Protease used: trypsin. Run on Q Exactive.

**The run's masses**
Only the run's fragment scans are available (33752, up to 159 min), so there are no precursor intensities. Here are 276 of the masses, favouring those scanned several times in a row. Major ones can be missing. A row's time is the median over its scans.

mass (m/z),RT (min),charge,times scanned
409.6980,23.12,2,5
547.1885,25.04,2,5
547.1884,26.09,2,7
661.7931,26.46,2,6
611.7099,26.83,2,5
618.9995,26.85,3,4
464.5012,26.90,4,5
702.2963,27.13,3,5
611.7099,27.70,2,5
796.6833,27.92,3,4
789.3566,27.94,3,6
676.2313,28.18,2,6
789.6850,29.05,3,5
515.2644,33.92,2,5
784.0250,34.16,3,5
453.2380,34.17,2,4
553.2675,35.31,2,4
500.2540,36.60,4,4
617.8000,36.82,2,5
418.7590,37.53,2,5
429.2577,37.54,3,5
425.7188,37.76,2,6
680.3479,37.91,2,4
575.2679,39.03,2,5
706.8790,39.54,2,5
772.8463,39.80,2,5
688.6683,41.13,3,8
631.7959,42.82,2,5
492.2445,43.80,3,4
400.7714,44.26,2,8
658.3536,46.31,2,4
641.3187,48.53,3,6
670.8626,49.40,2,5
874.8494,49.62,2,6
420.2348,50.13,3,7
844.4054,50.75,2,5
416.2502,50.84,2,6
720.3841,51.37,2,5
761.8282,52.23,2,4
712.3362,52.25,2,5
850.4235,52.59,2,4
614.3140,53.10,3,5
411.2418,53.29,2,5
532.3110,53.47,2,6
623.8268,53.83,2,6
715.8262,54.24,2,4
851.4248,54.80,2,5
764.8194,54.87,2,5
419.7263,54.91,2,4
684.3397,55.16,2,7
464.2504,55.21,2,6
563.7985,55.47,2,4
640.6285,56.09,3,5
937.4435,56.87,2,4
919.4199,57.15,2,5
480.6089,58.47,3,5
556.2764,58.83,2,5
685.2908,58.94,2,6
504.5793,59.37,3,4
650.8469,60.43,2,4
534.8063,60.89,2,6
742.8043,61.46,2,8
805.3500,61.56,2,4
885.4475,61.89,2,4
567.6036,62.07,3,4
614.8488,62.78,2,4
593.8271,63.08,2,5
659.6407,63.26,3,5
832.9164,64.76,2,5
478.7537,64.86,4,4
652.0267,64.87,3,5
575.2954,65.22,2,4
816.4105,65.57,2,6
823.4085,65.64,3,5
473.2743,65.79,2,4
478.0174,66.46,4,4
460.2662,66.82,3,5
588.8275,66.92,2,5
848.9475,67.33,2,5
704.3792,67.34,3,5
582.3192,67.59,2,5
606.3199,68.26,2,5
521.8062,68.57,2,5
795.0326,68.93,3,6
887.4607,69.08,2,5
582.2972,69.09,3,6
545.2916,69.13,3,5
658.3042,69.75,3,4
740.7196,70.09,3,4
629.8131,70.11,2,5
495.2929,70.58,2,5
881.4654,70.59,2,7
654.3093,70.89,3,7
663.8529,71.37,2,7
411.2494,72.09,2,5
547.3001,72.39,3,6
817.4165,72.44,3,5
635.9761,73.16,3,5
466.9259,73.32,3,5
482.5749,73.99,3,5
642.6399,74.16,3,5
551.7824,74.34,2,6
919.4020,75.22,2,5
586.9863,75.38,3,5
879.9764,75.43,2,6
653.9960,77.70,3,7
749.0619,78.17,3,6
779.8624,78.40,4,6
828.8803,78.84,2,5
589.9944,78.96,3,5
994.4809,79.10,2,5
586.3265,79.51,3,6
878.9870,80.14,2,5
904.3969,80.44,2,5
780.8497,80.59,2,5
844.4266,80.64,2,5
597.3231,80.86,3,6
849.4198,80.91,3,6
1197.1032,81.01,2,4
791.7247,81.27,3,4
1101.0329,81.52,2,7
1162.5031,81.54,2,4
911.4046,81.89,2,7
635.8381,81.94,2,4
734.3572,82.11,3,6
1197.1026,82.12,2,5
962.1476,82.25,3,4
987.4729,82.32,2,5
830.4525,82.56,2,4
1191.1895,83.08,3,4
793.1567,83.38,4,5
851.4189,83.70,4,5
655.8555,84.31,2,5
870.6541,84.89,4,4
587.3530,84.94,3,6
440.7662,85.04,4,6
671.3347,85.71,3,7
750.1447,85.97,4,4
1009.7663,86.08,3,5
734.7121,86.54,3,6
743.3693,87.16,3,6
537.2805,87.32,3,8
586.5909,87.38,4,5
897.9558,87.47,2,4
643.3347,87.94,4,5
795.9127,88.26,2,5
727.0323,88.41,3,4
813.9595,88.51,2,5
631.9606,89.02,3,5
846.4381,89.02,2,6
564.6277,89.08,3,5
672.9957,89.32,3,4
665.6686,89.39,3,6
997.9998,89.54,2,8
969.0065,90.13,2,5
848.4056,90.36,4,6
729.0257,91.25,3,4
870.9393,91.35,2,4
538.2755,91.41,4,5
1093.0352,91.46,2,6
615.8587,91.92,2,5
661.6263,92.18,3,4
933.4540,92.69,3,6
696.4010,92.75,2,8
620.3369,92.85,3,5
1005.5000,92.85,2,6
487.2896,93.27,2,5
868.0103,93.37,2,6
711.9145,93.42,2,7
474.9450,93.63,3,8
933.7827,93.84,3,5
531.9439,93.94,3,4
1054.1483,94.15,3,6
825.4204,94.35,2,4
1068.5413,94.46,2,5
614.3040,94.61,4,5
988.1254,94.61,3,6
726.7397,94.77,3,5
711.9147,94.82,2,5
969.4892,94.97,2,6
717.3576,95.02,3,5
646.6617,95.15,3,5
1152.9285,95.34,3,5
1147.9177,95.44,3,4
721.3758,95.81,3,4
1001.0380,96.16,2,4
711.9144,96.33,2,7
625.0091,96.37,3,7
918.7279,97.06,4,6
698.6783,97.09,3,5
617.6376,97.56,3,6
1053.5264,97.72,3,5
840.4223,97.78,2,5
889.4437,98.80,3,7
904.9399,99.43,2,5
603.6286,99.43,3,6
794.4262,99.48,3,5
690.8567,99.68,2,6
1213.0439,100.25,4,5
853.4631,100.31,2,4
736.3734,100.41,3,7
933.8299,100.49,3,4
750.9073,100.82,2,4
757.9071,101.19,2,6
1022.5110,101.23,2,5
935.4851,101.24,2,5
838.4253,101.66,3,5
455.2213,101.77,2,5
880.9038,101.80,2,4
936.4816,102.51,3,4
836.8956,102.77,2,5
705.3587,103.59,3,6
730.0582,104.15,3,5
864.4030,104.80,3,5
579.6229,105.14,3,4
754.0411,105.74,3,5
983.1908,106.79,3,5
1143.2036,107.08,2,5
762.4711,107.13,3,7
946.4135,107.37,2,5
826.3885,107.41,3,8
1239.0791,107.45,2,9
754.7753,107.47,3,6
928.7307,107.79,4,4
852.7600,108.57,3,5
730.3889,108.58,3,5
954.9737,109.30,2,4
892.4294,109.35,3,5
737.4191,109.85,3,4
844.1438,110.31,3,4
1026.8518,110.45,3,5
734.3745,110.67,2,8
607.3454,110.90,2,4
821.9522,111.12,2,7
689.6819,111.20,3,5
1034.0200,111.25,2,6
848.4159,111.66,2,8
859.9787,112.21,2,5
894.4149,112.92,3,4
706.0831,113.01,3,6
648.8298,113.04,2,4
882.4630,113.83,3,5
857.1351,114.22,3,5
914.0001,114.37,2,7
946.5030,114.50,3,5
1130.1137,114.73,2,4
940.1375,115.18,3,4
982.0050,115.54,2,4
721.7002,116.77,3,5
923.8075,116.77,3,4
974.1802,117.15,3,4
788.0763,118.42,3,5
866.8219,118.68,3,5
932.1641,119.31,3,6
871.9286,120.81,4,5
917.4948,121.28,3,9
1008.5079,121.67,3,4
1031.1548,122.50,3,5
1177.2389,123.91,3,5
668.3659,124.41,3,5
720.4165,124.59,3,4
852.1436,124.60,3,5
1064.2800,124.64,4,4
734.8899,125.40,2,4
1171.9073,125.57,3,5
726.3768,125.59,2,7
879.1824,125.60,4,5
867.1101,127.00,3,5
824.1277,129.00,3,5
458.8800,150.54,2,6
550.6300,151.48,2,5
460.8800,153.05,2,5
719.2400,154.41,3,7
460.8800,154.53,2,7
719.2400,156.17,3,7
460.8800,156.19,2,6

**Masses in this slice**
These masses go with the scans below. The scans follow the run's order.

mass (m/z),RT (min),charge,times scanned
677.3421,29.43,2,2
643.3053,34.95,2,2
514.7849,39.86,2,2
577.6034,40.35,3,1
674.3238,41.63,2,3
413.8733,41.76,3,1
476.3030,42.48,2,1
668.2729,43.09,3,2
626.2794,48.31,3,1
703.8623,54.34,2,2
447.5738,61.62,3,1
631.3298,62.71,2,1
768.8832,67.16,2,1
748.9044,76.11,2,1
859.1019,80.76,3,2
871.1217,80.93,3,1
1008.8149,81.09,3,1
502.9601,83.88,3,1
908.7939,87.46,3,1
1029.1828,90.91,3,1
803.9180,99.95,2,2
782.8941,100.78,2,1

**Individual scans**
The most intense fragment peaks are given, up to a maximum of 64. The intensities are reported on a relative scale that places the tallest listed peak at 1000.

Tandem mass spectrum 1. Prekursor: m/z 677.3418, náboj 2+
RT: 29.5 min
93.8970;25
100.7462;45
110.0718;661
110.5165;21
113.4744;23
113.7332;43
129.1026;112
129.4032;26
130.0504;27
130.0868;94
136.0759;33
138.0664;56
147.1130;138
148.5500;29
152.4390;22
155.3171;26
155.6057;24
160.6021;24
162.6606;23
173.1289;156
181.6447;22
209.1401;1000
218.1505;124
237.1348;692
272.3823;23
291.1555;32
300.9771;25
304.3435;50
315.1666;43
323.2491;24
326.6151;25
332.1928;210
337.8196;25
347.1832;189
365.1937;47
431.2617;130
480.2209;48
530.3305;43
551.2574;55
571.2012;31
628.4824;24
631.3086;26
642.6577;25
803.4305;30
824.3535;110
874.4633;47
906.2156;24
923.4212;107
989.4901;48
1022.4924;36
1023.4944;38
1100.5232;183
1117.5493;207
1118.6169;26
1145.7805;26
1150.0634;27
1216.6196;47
Annotated peaks:
110.0718	immonium H
129.1026	y1-H2O
130.0868	y1-NH3
147.1130	y1
209.1401	a2
218.1505	y2
237.1348	b2
315.1666	y3-NH3
332.1928	y3
347.1832	b3-H2O
365.1937	b3
431.2617	y4
480.2209	b4
530.3305	y5
551.2574	b5
803.4305	y8
824.3535	b8
874.4633	y9
923.4212	b9
989.4901	y10
1022.4924	b10
1023.4944	b10 isotope
1100.5232	y11-NH3
1117.5493	y11
1216.6196	y12
Proposed peptide: HVQDAGTDVVNAK
Chance of being right: 99%

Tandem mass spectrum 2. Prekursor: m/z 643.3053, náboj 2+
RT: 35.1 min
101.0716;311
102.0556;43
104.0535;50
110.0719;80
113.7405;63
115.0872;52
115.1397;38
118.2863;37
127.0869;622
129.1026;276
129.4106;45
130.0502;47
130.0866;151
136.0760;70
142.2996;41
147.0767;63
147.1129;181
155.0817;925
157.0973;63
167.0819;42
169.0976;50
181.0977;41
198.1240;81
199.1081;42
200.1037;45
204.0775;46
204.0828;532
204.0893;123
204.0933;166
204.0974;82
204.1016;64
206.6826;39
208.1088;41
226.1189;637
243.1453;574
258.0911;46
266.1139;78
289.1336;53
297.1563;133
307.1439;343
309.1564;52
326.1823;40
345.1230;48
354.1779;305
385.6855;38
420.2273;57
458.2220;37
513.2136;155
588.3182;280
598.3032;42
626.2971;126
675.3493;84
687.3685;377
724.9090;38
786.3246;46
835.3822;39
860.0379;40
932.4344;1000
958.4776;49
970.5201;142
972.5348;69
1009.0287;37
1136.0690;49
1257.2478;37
Annotated peaks:
101.0716	immonium Q
127.0869	a2
129.1026	y1-H2O
130.0866	y1-NH3
147.1129	y1
155.0817	b2
169.0976	int(PA)
198.1240	a3
200.1037	int(AQ)
208.1088	b3-H2O
226.1189	b3
258.0911	int(PC(cam))
289.1336	y2-H2O
297.1563	int(PAQ)
307.1439	y2
326.1823	a4
345.1230	int(PC(cam)S)
354.1779	b4
420.2273	y3
513.2136	int(PC(cam)SPA)
588.3182	y5
626.2971	int(PC(cam)SPAI)
675.3493	y6
835.3822	y7
932.4344	y8
Proposed peptide: GPAQPC(cam)SPAIC(cam)K
Chance of being right: 99%

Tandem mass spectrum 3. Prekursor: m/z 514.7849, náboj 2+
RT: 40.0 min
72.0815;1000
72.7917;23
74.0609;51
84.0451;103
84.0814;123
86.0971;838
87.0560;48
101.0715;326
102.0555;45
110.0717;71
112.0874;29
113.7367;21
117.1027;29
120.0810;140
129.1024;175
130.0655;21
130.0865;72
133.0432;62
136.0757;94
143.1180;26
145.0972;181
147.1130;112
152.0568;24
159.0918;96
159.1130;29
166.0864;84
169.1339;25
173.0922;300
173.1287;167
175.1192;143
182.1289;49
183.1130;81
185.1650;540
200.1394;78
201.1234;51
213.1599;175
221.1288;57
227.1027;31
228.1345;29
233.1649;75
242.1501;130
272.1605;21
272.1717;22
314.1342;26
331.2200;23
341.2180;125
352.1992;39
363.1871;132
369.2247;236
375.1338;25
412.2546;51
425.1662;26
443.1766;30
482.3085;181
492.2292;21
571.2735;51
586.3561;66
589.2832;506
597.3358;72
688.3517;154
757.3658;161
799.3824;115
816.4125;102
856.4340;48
Annotated peaks:
72.0815	immonium V
84.0451	immonium E-H2O
84.0814	immonium K-NH3
86.0971	immonium L/I
101.0715	immonium Q
102.0555	immonium E
129.1024	y1-H2O
130.0865	y1-NH3
147.1130	y1
185.1650	a2
200.1394	int(QV-CO)
213.1599	b2
227.1027	int(PE)
228.1345	int(QV)
242.1501	int(LQ)
314.1342	int(PES)
341.2180	b3
363.1871	y3
443.1766	int(PESE)
492.2292	y4
571.2735	y5-H2O
589.2832	y5
688.3517	y6
799.3824	y7-NH3
816.4125	y7
Proposed peptide: VLQVPESEK
Chance of being right: 99%
Likely interfering peptide: TAVC(cam)DIPPR/2 at m/z 514.76, with b2 173.0922, y1 175.1192, b3 272.1605, y2 272.1717, y3 369.2247, y4 482.3085, y5 597.3358, y6 757.3658, y7 856.4340

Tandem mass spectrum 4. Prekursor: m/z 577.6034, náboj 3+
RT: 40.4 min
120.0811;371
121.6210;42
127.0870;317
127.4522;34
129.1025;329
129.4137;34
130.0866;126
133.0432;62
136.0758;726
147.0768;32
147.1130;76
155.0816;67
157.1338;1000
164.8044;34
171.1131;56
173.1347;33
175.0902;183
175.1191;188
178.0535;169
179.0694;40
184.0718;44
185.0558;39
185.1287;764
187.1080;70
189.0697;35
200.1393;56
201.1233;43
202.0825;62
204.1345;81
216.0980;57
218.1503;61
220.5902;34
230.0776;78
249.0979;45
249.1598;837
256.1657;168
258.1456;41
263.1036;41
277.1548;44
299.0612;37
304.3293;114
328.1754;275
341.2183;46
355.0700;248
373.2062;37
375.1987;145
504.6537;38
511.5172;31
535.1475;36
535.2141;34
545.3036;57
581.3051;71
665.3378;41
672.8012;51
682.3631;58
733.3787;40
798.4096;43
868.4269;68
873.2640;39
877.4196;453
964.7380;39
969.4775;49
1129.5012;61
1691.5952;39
Annotated peaks:
129.1025	y1-H2O
130.0866	y1-NH3
133.0432	immonium C(cam)
147.1130	y1
157.1338	a2
185.1287	b2
187.1080	y2-NH3
204.1345	y2
216.0980	int(GGT)
256.1657	b3
375.1987	y4
545.3036	y6
665.3378	y7-NH3
672.8012	y14++
682.3631	y7
868.4269	y9
969.4775	y10
1129.5012	y11
Proposed peptide: ALAMGGTC(cam)TGEHGIGNGK
Chance of being right: 99%

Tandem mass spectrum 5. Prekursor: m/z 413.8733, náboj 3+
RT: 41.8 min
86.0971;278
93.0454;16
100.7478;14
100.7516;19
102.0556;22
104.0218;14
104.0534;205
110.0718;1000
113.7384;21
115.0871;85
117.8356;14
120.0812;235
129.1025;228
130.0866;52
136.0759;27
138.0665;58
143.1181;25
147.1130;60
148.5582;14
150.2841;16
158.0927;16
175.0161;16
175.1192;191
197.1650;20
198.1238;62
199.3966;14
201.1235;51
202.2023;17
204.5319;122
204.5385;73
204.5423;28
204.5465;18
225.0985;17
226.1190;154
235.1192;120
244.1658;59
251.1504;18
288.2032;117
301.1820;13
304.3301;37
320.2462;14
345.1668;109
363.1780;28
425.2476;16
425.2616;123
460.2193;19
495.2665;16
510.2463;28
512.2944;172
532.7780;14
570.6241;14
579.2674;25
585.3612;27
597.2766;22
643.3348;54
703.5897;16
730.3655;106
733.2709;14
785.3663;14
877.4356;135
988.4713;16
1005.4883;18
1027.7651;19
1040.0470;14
Annotated peaks:
86.0971	immonium L/I
104.0534	immonium M
110.0718	immonium H
120.0812	immonium F
158.0927	y1-NH3
175.1192	y1
198.1238	int(PQ-CO)
225.0985	int(SH)
226.1190	int(PQ)
235.1192	b2
251.1504	int(HL)
288.2032	y2
345.1668	b3-H2O
363.1780	b3
425.2616	y3
460.2193	int(PQFS)
495.2665	y4-NH3
510.2463	b4
512.2944	y4
579.2674	b5-H2O
597.2766	b5
643.3348	y5
730.3655	y6
877.4356	y7
988.4713	y8-NH3
1005.4883	y8
Proposed peptide: HPQFSMSHLR
Chance of being right: 99%

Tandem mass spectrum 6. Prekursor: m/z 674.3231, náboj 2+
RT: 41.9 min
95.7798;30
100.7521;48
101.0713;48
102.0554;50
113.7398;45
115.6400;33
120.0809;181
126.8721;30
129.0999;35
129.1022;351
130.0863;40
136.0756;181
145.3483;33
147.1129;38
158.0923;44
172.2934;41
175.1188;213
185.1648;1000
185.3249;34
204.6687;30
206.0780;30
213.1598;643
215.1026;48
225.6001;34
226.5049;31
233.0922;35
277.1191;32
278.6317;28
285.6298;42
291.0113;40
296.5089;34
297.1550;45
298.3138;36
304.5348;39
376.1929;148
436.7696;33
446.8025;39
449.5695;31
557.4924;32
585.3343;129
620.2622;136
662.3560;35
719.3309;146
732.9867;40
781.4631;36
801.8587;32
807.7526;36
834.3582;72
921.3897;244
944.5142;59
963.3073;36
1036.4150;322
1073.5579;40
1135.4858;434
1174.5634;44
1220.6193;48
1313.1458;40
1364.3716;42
Annotated peaks:
102.0554	immonium E
158.0923	y1-NH3
175.1188	y1
185.1648	a2
213.1598	b2
215.1026	int(VD)
376.1929	y3
620.2622	y5
719.3309	y6
834.3582	y7
921.3897	y8
1036.4150	y9
1135.4858	y10
Proposed peptide: VLVDSDVEDNSR
Chance of being right: 99%

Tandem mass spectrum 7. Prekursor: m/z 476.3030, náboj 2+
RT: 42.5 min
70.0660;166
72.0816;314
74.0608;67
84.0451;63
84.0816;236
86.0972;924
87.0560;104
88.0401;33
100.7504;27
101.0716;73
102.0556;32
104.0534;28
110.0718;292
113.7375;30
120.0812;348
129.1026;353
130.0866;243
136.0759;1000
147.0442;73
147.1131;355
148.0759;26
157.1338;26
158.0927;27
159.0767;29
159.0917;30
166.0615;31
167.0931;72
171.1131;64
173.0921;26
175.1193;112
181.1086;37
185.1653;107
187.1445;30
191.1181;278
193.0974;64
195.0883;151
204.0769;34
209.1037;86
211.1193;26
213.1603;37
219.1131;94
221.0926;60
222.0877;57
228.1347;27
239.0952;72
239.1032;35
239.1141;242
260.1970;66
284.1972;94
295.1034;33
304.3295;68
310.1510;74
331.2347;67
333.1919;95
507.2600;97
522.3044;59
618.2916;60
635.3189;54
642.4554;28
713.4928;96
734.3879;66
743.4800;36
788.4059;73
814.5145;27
Annotated peaks:
72.0816	immonium V
74.0608	a1
84.0816	immonium K-NH3
86.0972	immonium L/I
110.0718	immonium H
129.1026	y1-H2O
130.0866	y1-NH3
147.1131	y1
211.1193	a2
239.1141	b2
260.1970	y2
284.1972	int(AVI)
310.1510	b3
331.2347	y3
522.3044	b5
642.4554	y6
713.4928	y7
Proposed peptide: THAVIVALK
Chance of being right: 99%

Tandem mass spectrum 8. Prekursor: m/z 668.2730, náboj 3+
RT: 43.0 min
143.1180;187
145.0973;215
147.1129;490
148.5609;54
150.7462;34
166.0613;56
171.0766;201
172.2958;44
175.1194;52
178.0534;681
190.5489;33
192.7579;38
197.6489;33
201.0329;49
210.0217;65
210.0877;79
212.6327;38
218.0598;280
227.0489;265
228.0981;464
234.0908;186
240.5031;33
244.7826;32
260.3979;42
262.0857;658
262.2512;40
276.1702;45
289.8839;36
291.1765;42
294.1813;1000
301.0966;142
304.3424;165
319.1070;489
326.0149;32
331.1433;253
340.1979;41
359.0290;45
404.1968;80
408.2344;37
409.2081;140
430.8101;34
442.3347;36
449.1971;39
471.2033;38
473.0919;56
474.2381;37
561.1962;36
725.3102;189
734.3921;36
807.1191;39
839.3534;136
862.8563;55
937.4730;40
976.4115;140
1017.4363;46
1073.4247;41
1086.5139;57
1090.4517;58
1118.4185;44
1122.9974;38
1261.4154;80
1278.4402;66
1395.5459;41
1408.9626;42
Annotated peaks:
147.1129	y1
218.0598	int(C(cam)G)
234.0908	a2
262.0857	b2
276.1702	y2-H2O
294.1813	y2
301.0966	b3-H2O
319.1070	b3
331.1433	int(C(cam)GL)
409.2081	y3
725.3102	y6
839.3534	y7
862.8563	y15-NH3++
976.4115	y8
1073.4247	y9-NH3
1090.4517	y9
Proposed peptide: TC(cam)GLC(cam)GTYNHNSNDDFK
Chance of being right: 99%

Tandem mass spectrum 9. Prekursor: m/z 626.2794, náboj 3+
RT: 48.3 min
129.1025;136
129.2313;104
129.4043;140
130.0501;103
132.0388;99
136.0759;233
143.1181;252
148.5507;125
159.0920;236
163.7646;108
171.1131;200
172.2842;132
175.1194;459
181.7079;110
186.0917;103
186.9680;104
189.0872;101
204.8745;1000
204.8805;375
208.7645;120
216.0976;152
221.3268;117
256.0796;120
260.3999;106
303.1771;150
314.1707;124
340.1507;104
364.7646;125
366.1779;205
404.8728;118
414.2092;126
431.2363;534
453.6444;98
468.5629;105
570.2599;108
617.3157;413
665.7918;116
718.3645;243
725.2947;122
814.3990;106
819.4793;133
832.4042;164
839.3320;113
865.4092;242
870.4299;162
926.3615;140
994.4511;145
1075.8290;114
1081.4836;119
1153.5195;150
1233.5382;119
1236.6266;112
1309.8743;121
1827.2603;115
Annotated peaks:
159.0920	immonium W
175.1194	y1
303.1771	y2
366.1779	b3
414.2092	y3-NH3
431.2363	y3
617.3157	y4
718.3645	y5
725.2947	b6-H2O
814.3990	y6-H2O
832.4042	y6
926.3615	b8-H2O
Proposed peptide: LDHFDDSNTNTWQQR
Chance of being right: 99%

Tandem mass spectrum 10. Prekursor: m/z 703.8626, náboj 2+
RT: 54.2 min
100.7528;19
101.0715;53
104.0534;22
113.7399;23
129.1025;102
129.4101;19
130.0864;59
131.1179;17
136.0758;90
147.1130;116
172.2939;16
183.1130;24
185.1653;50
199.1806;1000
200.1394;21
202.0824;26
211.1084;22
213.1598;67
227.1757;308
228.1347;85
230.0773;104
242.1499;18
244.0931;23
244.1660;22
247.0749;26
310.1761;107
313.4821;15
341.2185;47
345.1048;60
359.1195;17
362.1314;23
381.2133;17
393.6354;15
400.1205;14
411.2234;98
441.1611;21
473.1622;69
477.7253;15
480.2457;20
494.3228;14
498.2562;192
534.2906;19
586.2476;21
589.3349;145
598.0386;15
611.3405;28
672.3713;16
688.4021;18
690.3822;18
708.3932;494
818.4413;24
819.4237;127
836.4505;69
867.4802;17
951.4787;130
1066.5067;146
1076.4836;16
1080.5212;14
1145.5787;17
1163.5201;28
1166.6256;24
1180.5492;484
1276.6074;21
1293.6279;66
Annotated peaks:
101.0715	immonium Q
129.1025	y1-H2O
130.0864	y1-NH3
136.0758	immonium Y
147.1130	y1
199.1806	a2
200.1394	int(LN-CO)
202.0824	int(ND-CO)
227.1757	b2
228.1347	int(LN)
230.0773	int(ND)
244.0931	int(DQ)
310.1761	y2
341.2185	b3
345.1048	int(NDD)
359.1195	int(DDQ)
411.2234	y3
473.1622	int(NDDQ)
480.2457	y4-H2O
498.2562	y4
611.3405	y5
690.3822	y6-H2O
708.3932	y6
818.4413	y7-H2O
819.4237	y7-NH3
836.4505	y7
951.4787	y8
1066.5067	y9
1080.5212	b10-NH3
1163.5201	y10-NH3
1180.5492	y10
1276.6074	y11-NH3
1293.6279	y11
Proposed peptide: ILNDDQPLSTYK
Chance of being right: 99%

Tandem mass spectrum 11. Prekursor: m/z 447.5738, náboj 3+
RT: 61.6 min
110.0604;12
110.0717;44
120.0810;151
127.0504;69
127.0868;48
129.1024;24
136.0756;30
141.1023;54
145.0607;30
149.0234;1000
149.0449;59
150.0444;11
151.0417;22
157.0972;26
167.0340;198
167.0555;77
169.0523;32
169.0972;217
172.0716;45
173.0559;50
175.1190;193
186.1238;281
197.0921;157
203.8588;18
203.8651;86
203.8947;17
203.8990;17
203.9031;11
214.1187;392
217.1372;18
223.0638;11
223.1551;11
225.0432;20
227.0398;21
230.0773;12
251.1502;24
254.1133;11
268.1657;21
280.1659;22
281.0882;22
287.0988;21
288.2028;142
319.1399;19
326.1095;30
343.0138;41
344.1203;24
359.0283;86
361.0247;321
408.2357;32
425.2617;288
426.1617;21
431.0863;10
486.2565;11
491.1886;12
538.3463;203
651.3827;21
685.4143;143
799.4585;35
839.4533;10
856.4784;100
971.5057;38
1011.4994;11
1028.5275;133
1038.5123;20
Annotated peaks:
110.0717	immonium H
120.0810	immonium F
129.1024	int(VG-CO)
145.0607	int(GD-CO)
157.0972	int(VG)
172.0716	int(GN)
173.0559	int(GD)
175.1190	y1
186.1238	a2
197.0921	b2-NH3
214.1187	b2
223.1551	int(IH-CO)
230.0773	int(GDG)
251.1502	int(IH)
287.0988	int(DGN)
288.2028	y2
319.1399	int(GNF)
344.1203	int(GDGN)
408.2357	y3-NH3
425.2617	y3
486.2565	y8++
538.3463	y4
685.4143	y5
799.4585	y6
839.4533	y7-NH3
856.4784	y7
971.5057	y8
1011.4994	y9-NH3
1028.5275	y9
Proposed peptide: VNVGDGNFIHLR
Chance of being right: 99%

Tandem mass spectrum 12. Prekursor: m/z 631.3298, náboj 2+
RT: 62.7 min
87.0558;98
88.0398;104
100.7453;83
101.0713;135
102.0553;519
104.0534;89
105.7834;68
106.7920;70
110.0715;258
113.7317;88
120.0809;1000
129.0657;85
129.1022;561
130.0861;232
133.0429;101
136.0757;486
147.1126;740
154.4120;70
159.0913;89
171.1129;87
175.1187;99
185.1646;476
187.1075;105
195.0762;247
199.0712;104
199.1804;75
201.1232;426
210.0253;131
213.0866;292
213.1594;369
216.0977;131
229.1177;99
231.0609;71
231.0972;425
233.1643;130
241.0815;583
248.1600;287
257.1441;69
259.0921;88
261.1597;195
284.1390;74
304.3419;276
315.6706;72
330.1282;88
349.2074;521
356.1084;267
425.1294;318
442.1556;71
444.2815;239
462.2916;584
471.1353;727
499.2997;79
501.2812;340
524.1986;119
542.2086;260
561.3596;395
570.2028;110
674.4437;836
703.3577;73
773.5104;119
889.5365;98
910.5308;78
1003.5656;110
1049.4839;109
Annotated peaks:
88.0398	immonium D
102.0553	a1
129.1022	y1-H2O
130.0861	y1-NH3
147.1126	y1
185.1646	int(VL-CO)
213.1594	int(VL)
231.0609	int(DD)
231.0972	a2
241.0815	b2-H2O
248.1600	y2
259.0921	b2
330.1282	int(DDV)
349.2074	y3
356.1084	b3-H2O
444.2815	y4-H2O
462.2916	y4
471.1353	b4-H2O
561.3596	y5
570.2028	b5-H2O
674.4437	y6
773.5104	y7
1003.5656	y9
Proposed peptide: EEDDVLVLTTK
Chance of being right: 99%

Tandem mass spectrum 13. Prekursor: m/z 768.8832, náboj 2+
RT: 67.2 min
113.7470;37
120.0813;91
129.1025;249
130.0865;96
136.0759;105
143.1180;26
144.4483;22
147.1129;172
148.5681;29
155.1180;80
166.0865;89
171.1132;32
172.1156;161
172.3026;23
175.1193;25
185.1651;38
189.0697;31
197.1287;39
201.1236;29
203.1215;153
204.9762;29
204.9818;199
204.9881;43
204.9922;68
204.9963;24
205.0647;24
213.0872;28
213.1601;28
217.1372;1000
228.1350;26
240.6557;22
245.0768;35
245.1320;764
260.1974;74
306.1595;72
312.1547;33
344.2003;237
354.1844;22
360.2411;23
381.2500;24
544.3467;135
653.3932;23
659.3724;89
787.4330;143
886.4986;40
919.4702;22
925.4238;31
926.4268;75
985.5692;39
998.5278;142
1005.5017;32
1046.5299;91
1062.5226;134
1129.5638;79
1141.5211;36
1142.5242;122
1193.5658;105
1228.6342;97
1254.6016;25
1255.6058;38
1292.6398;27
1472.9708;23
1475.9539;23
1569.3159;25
Annotated peaks:
129.1025	y1-H2O
130.0865	y1-NH3
147.1129	y1
185.1651	int(IV-CO)
189.0697	int(MG)
213.1601	int(IV)
217.1372	a2
228.1350	int(NL)
245.1320	b2
260.1974	y2
344.2003	b3
544.3467	y5
659.3724	y6
1005.5017	y9
1062.5226	y10
1193.5658	y11
1292.6398	y12
Proposed peptide: MIVMGSQMDGNLLK
Chance of being right: 99%

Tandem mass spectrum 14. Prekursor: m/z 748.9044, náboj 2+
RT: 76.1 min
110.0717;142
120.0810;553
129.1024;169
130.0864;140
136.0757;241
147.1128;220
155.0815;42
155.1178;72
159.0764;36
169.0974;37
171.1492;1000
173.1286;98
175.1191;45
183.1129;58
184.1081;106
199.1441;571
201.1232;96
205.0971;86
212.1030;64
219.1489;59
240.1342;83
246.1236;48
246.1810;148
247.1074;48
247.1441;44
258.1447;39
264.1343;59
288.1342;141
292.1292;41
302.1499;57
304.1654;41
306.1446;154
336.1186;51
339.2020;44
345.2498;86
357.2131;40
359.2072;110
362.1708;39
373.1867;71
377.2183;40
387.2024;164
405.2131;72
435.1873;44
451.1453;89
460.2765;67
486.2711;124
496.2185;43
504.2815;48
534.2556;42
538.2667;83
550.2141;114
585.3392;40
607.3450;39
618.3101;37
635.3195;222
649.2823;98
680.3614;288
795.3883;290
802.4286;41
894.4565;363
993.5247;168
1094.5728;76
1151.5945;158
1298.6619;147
Annotated peaks:
120.0810	immonium F
129.1024	y1-H2O
130.0864	y1-NH3
136.0757	immonium Y
147.1128	y1
171.1492	a2
199.1441	b2
205.0971	int(FG)
219.1489	int(VF-CO)
246.1810	y2
247.1441	int(VF)
292.1292	int(FGS)
304.1654	int(VFG)
336.1186	int(GYD)
345.2498	y3
435.1873	int(GYDV)
460.2765	y4
680.3614	y6
1094.5728	y10
1151.5945	y11
1298.6619	y12
Proposed peptide: VVFGSVVEGYDVVK
Chance of being right: 99%

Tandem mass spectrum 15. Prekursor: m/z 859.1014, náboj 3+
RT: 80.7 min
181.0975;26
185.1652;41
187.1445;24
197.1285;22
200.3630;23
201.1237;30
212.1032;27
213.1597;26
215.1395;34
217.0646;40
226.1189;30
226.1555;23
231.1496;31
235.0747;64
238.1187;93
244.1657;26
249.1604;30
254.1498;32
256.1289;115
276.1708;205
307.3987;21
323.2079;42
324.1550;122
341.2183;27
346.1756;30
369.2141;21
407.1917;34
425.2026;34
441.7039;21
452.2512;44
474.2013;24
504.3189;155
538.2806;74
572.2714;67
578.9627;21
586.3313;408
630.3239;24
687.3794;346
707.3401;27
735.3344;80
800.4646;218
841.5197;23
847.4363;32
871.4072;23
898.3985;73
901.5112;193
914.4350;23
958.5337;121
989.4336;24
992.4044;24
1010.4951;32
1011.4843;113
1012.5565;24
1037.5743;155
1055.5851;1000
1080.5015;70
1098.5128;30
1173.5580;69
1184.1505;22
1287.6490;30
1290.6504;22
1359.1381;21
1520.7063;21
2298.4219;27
Annotated peaks: no ion series assigned
Proposed peptide: no reliable match

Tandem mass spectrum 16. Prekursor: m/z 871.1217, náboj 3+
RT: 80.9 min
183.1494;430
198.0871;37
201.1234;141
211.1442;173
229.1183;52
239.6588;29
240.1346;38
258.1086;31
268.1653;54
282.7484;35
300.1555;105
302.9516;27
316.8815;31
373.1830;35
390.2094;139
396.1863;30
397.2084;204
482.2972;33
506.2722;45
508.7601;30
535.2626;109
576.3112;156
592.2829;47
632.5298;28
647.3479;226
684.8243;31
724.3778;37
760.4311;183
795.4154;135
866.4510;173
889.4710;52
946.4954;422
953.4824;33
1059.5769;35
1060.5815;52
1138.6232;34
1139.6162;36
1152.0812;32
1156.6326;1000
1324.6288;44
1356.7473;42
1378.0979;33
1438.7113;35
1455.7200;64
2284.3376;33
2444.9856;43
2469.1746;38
Annotated peaks:
183.1494	int(LP-CO)
201.1234	int(SL)
211.1442	int(LP)
240.1346	b3
268.1653	int(PIG)
300.1555	int(IGE)
373.1830	y3-NH3
390.2094	y3
397.2084	int(PIGE)
506.2722	int(PSHAI)
535.2626	b6
576.3112	y5
647.3479	y6
760.4311	y7
795.4154	b8
866.4510	b9
889.4710	y8
946.4954	y9
953.4824	b10
1059.5769	y10
1138.6232	y11-H2O
1156.6326	y11
1324.6288	b14-H2O
1356.7473	y13
1455.7200	b15
Proposed peptide: AAPSHAIFASNTSSLPIGEIASVTNR
Chance of being right: 99%

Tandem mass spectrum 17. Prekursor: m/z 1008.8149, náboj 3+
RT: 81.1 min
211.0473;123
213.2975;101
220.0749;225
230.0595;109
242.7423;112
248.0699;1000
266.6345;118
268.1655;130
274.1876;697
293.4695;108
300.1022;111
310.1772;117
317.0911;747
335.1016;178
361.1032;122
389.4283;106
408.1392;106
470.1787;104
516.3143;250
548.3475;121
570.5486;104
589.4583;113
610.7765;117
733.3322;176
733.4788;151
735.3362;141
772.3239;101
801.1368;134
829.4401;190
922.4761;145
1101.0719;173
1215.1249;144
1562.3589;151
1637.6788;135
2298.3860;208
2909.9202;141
Annotated peaks:
220.0749	a2
230.0595	b2-H2O
248.0699	b2
274.1876	y2
317.0911	b3-H2O
335.1016	b3
516.3143	y4
829.4401	y7
1101.0719	y21++
1215.1249	y23++
Proposed peptide: C(cam)SSC(cam)TDLSSALGITELGASREPSEIEVR
Chance of being right: 90%

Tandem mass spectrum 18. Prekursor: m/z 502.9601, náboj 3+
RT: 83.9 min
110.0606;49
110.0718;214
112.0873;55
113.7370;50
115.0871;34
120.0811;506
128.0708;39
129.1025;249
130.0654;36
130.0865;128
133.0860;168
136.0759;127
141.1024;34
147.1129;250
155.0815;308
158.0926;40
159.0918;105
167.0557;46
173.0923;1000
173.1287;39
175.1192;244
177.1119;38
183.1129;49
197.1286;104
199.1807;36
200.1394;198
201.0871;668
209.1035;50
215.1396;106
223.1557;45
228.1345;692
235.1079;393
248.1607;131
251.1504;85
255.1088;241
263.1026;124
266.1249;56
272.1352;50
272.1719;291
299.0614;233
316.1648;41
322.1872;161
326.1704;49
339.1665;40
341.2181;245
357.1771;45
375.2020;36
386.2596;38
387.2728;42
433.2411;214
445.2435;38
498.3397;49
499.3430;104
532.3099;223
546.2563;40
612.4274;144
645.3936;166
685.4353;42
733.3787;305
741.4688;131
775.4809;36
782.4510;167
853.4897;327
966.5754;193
Annotated peaks:
110.0718	immonium H
129.1025	y1-H2O
130.0865	y1-NH3
147.1129	y1
173.0923	a2
201.0871	b2
248.1607	y2
322.1872	int(LAH)
339.1665	int(ELN-H2O)
341.2181	int(LNL)
357.1771	int(ELN)
433.2411	y5
532.3099	y6
645.3936	y7
782.4510	y8
853.4897	y9
966.5754	y10
Proposed peptide: AELNLLAHLVGGATK
Chance of being right: 99%

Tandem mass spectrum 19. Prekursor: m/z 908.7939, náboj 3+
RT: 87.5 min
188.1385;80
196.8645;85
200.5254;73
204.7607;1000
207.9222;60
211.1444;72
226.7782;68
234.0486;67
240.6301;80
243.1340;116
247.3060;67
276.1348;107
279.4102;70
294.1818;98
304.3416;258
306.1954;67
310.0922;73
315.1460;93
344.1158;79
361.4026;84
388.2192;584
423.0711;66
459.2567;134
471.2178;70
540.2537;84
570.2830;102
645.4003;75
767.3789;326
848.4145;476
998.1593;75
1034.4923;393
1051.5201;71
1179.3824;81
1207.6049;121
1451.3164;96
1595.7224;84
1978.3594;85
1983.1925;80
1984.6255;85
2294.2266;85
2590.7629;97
Annotated peaks:
388.2192	y4
459.2567	y5
540.2537	b5
570.2830	y6-H2O
767.3789	b7
848.4145	y8
1034.4923	y9
1207.6049	b11
Proposed peptide: NRGPDQVPLTEIEIQWPYEAPSGK
Chance of being right: 90%

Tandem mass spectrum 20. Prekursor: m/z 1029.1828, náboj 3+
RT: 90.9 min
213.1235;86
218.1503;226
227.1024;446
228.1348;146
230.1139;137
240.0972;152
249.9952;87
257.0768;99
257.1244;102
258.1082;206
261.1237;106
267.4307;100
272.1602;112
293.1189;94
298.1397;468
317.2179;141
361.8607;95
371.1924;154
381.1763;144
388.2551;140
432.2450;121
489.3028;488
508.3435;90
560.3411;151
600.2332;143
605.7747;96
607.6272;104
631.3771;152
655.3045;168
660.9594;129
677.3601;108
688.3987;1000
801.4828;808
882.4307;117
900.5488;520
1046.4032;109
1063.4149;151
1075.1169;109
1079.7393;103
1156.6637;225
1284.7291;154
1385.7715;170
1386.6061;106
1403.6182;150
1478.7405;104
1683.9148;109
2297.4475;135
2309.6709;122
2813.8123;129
Annotated peaks:
218.1503	y2
227.1024	int(PE)
228.1348	int(LN)
230.1139	a2
240.0972	b2-H2O
257.1244	int(QQ)
258.1082	b2
272.1602	y6-NH3++
298.1397	int(PEA)
317.2179	y3
371.1924	b3
388.2551	y4
489.3028	y5
560.3411	y6
600.2332	b5-NH3
631.3771	y7
655.3045	int(PEATQQ)
688.3987	y8
801.4828	y9
900.5488	y10
1063.4149	b9
1156.6637	y12
1284.7291	y13
1385.7715	y14
1386.6061	b12-NH3
1403.6182	b12
Proposed peptide: QEIMDAC(cam)QSLLNPEATQQQVLGAATAVAK
Chance of being right: 99%

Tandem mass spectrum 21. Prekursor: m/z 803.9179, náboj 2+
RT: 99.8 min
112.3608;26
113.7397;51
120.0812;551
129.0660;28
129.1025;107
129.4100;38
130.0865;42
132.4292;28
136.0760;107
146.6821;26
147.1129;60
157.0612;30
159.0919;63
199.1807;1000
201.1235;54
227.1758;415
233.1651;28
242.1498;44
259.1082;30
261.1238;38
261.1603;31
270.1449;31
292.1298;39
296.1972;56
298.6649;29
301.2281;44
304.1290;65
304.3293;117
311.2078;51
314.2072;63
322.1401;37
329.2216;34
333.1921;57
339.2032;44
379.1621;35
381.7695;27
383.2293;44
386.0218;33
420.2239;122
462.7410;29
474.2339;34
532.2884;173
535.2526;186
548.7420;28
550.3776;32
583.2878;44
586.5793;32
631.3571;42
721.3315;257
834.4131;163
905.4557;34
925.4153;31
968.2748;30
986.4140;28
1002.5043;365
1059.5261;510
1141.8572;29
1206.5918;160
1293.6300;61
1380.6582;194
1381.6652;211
Annotated peaks:
120.0812	immonium F
129.1025	y1-H2O
130.0865	y1-NH3
147.1129	y1
159.0919	immonium W
199.1807	a2
201.1235	int(LS)
227.1758	b2
292.1298	int(SFG)
296.1972	b3-H2O
304.1290	int(SSF-H2O)
314.2072	b3
322.1401	int(SSF)
333.1921	y2
339.2032	int(GPAL)
379.1621	int(SSFG)
383.2293	b4-H2O
420.2239	y3
535.2526	y4
583.2878	int(PALWD)
721.3315	y5
834.4131	y6
905.4557	y7
1002.5043	y8
1059.5261	y9
1206.5918	y10
1293.6300	y11
1380.6582	y12
1381.6652	y12 isotope
Proposed peptide: LLSSFGPALWDSWK
Chance of being right: 99%

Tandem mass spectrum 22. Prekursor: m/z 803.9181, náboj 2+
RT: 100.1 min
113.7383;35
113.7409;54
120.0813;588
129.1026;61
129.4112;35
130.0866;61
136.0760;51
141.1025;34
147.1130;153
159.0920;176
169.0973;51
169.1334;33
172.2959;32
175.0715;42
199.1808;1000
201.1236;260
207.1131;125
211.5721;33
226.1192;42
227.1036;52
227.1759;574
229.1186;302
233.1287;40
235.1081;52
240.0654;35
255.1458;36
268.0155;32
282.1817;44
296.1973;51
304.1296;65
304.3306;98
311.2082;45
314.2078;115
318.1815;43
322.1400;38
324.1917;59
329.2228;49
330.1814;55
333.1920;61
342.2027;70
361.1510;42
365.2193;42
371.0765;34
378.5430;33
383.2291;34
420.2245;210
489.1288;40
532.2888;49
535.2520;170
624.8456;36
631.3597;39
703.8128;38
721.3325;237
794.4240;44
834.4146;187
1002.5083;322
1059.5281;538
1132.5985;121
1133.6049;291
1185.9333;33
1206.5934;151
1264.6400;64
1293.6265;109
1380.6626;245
The same precursor as scan 21 and at about the same time. Recurring here: that scan's y4, y5, y6, y8, y9, y10, y11 and y12.
Annotated peaks:
120.0813	immonium F
129.1026	y1-H2O
130.0866	y1-NH3
141.1025	int(PA-CO)
147.1130	y1
159.0920	immonium W
169.0973	int(PA)
175.0715	int(SS)
199.1808	a2
201.1236	int(LS)
207.1131	int(SF-CO)
226.1192	int(GPA)
227.1759	b2
235.1081	int(SF)
282.1817	int(PAL)
296.1973	b3-H2O
304.1296	int(SSF-H2O)
314.2078	b3
322.1400	int(SSF)
333.1920	y2
383.2291	b4-H2O
420.2245	y3
535.2520	y4
721.3325	y5
834.4146	y6
1002.5083	y8
1059.5281	y9
1206.5934	y10
1293.6265	y11
1380.6626	y12
Proposed peptide: LLSSFGPALWDSWK
Chance of being right: 99%

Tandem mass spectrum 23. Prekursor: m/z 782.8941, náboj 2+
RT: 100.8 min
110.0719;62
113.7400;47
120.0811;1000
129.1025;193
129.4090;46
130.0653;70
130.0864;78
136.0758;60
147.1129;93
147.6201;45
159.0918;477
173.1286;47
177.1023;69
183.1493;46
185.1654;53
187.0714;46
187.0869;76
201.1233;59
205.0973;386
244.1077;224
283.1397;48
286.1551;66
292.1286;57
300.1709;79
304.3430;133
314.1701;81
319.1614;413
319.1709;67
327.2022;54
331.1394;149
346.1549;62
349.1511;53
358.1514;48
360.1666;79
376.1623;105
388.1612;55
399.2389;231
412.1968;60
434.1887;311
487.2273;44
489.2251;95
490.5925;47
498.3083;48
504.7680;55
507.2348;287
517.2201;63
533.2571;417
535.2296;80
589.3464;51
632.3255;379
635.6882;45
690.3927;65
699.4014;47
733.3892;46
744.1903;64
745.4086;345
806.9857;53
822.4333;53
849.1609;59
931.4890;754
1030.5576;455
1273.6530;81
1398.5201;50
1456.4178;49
Annotated peaks:
120.0811	immonium F
129.1025	y1-H2O
130.0864	y1-NH3
147.1129	y1
159.0918	immonium W
177.1023	a2
187.0869	b2-H2O
205.0973	b2
244.1077	int(GW)
286.1551	int(WV)
292.1286	b3
300.1709	int(WL)
314.1701	int(VVD)
319.1614	y3
331.1394	b4-H2O
349.1511	b4
388.1612	int(GSGW)
399.2389	int(VWL)
434.1887	y4
498.3083	int(VWLV)
507.2348	a5
517.2201	b5-H2O
533.2571	y5
535.2296	b5
632.3255	y6
745.4086	y7
931.4890	y8
1030.5576	y9
1273.6530	y11
Proposed peptide: FGSGWVWLVVDGDK
Chance of being right: 99%

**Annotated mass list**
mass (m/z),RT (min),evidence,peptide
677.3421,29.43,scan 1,HVQDAGTDVVNAK
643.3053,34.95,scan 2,GPAQPC(cam)SPAIC(cam)K
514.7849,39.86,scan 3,VLQVPESEK
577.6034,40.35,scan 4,ALAMGGTC(cam)TGEHGIGNGK
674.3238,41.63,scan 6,VLVDSDVEDNSR
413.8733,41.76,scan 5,HPQFSMSHLR
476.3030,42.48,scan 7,THAVIVALK
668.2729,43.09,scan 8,TC(cam)GLC(cam)GTYNHNSNDDFK
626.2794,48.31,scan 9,LDHFDDSNTNTWQQR
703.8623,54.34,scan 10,ILNDDQPLSTYK
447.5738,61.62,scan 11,VNVGDGNFIHLR
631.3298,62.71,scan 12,EEDDVLVLTTK
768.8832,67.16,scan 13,MIVMGSQMDGNLLK
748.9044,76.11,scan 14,VVFGSVVEGYDVVK
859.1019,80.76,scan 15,unknown
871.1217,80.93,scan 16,AAPSHAIFASNTSSLPIGEIASVTNR
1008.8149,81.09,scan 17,C(cam)SSC(cam)TDLSSALGITELGASREPSEIEVR
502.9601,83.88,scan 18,AELNLLAHLVGGATK
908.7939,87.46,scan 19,NRGPDQVPLTEIEIQWPYEAPSGK
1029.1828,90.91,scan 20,QEIMDAC(cam)QSLLNPEATQQQVLGAATAVAK
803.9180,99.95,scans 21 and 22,LLSSFGPALWDSWK
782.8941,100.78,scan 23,FGSGWVWLVVDGDK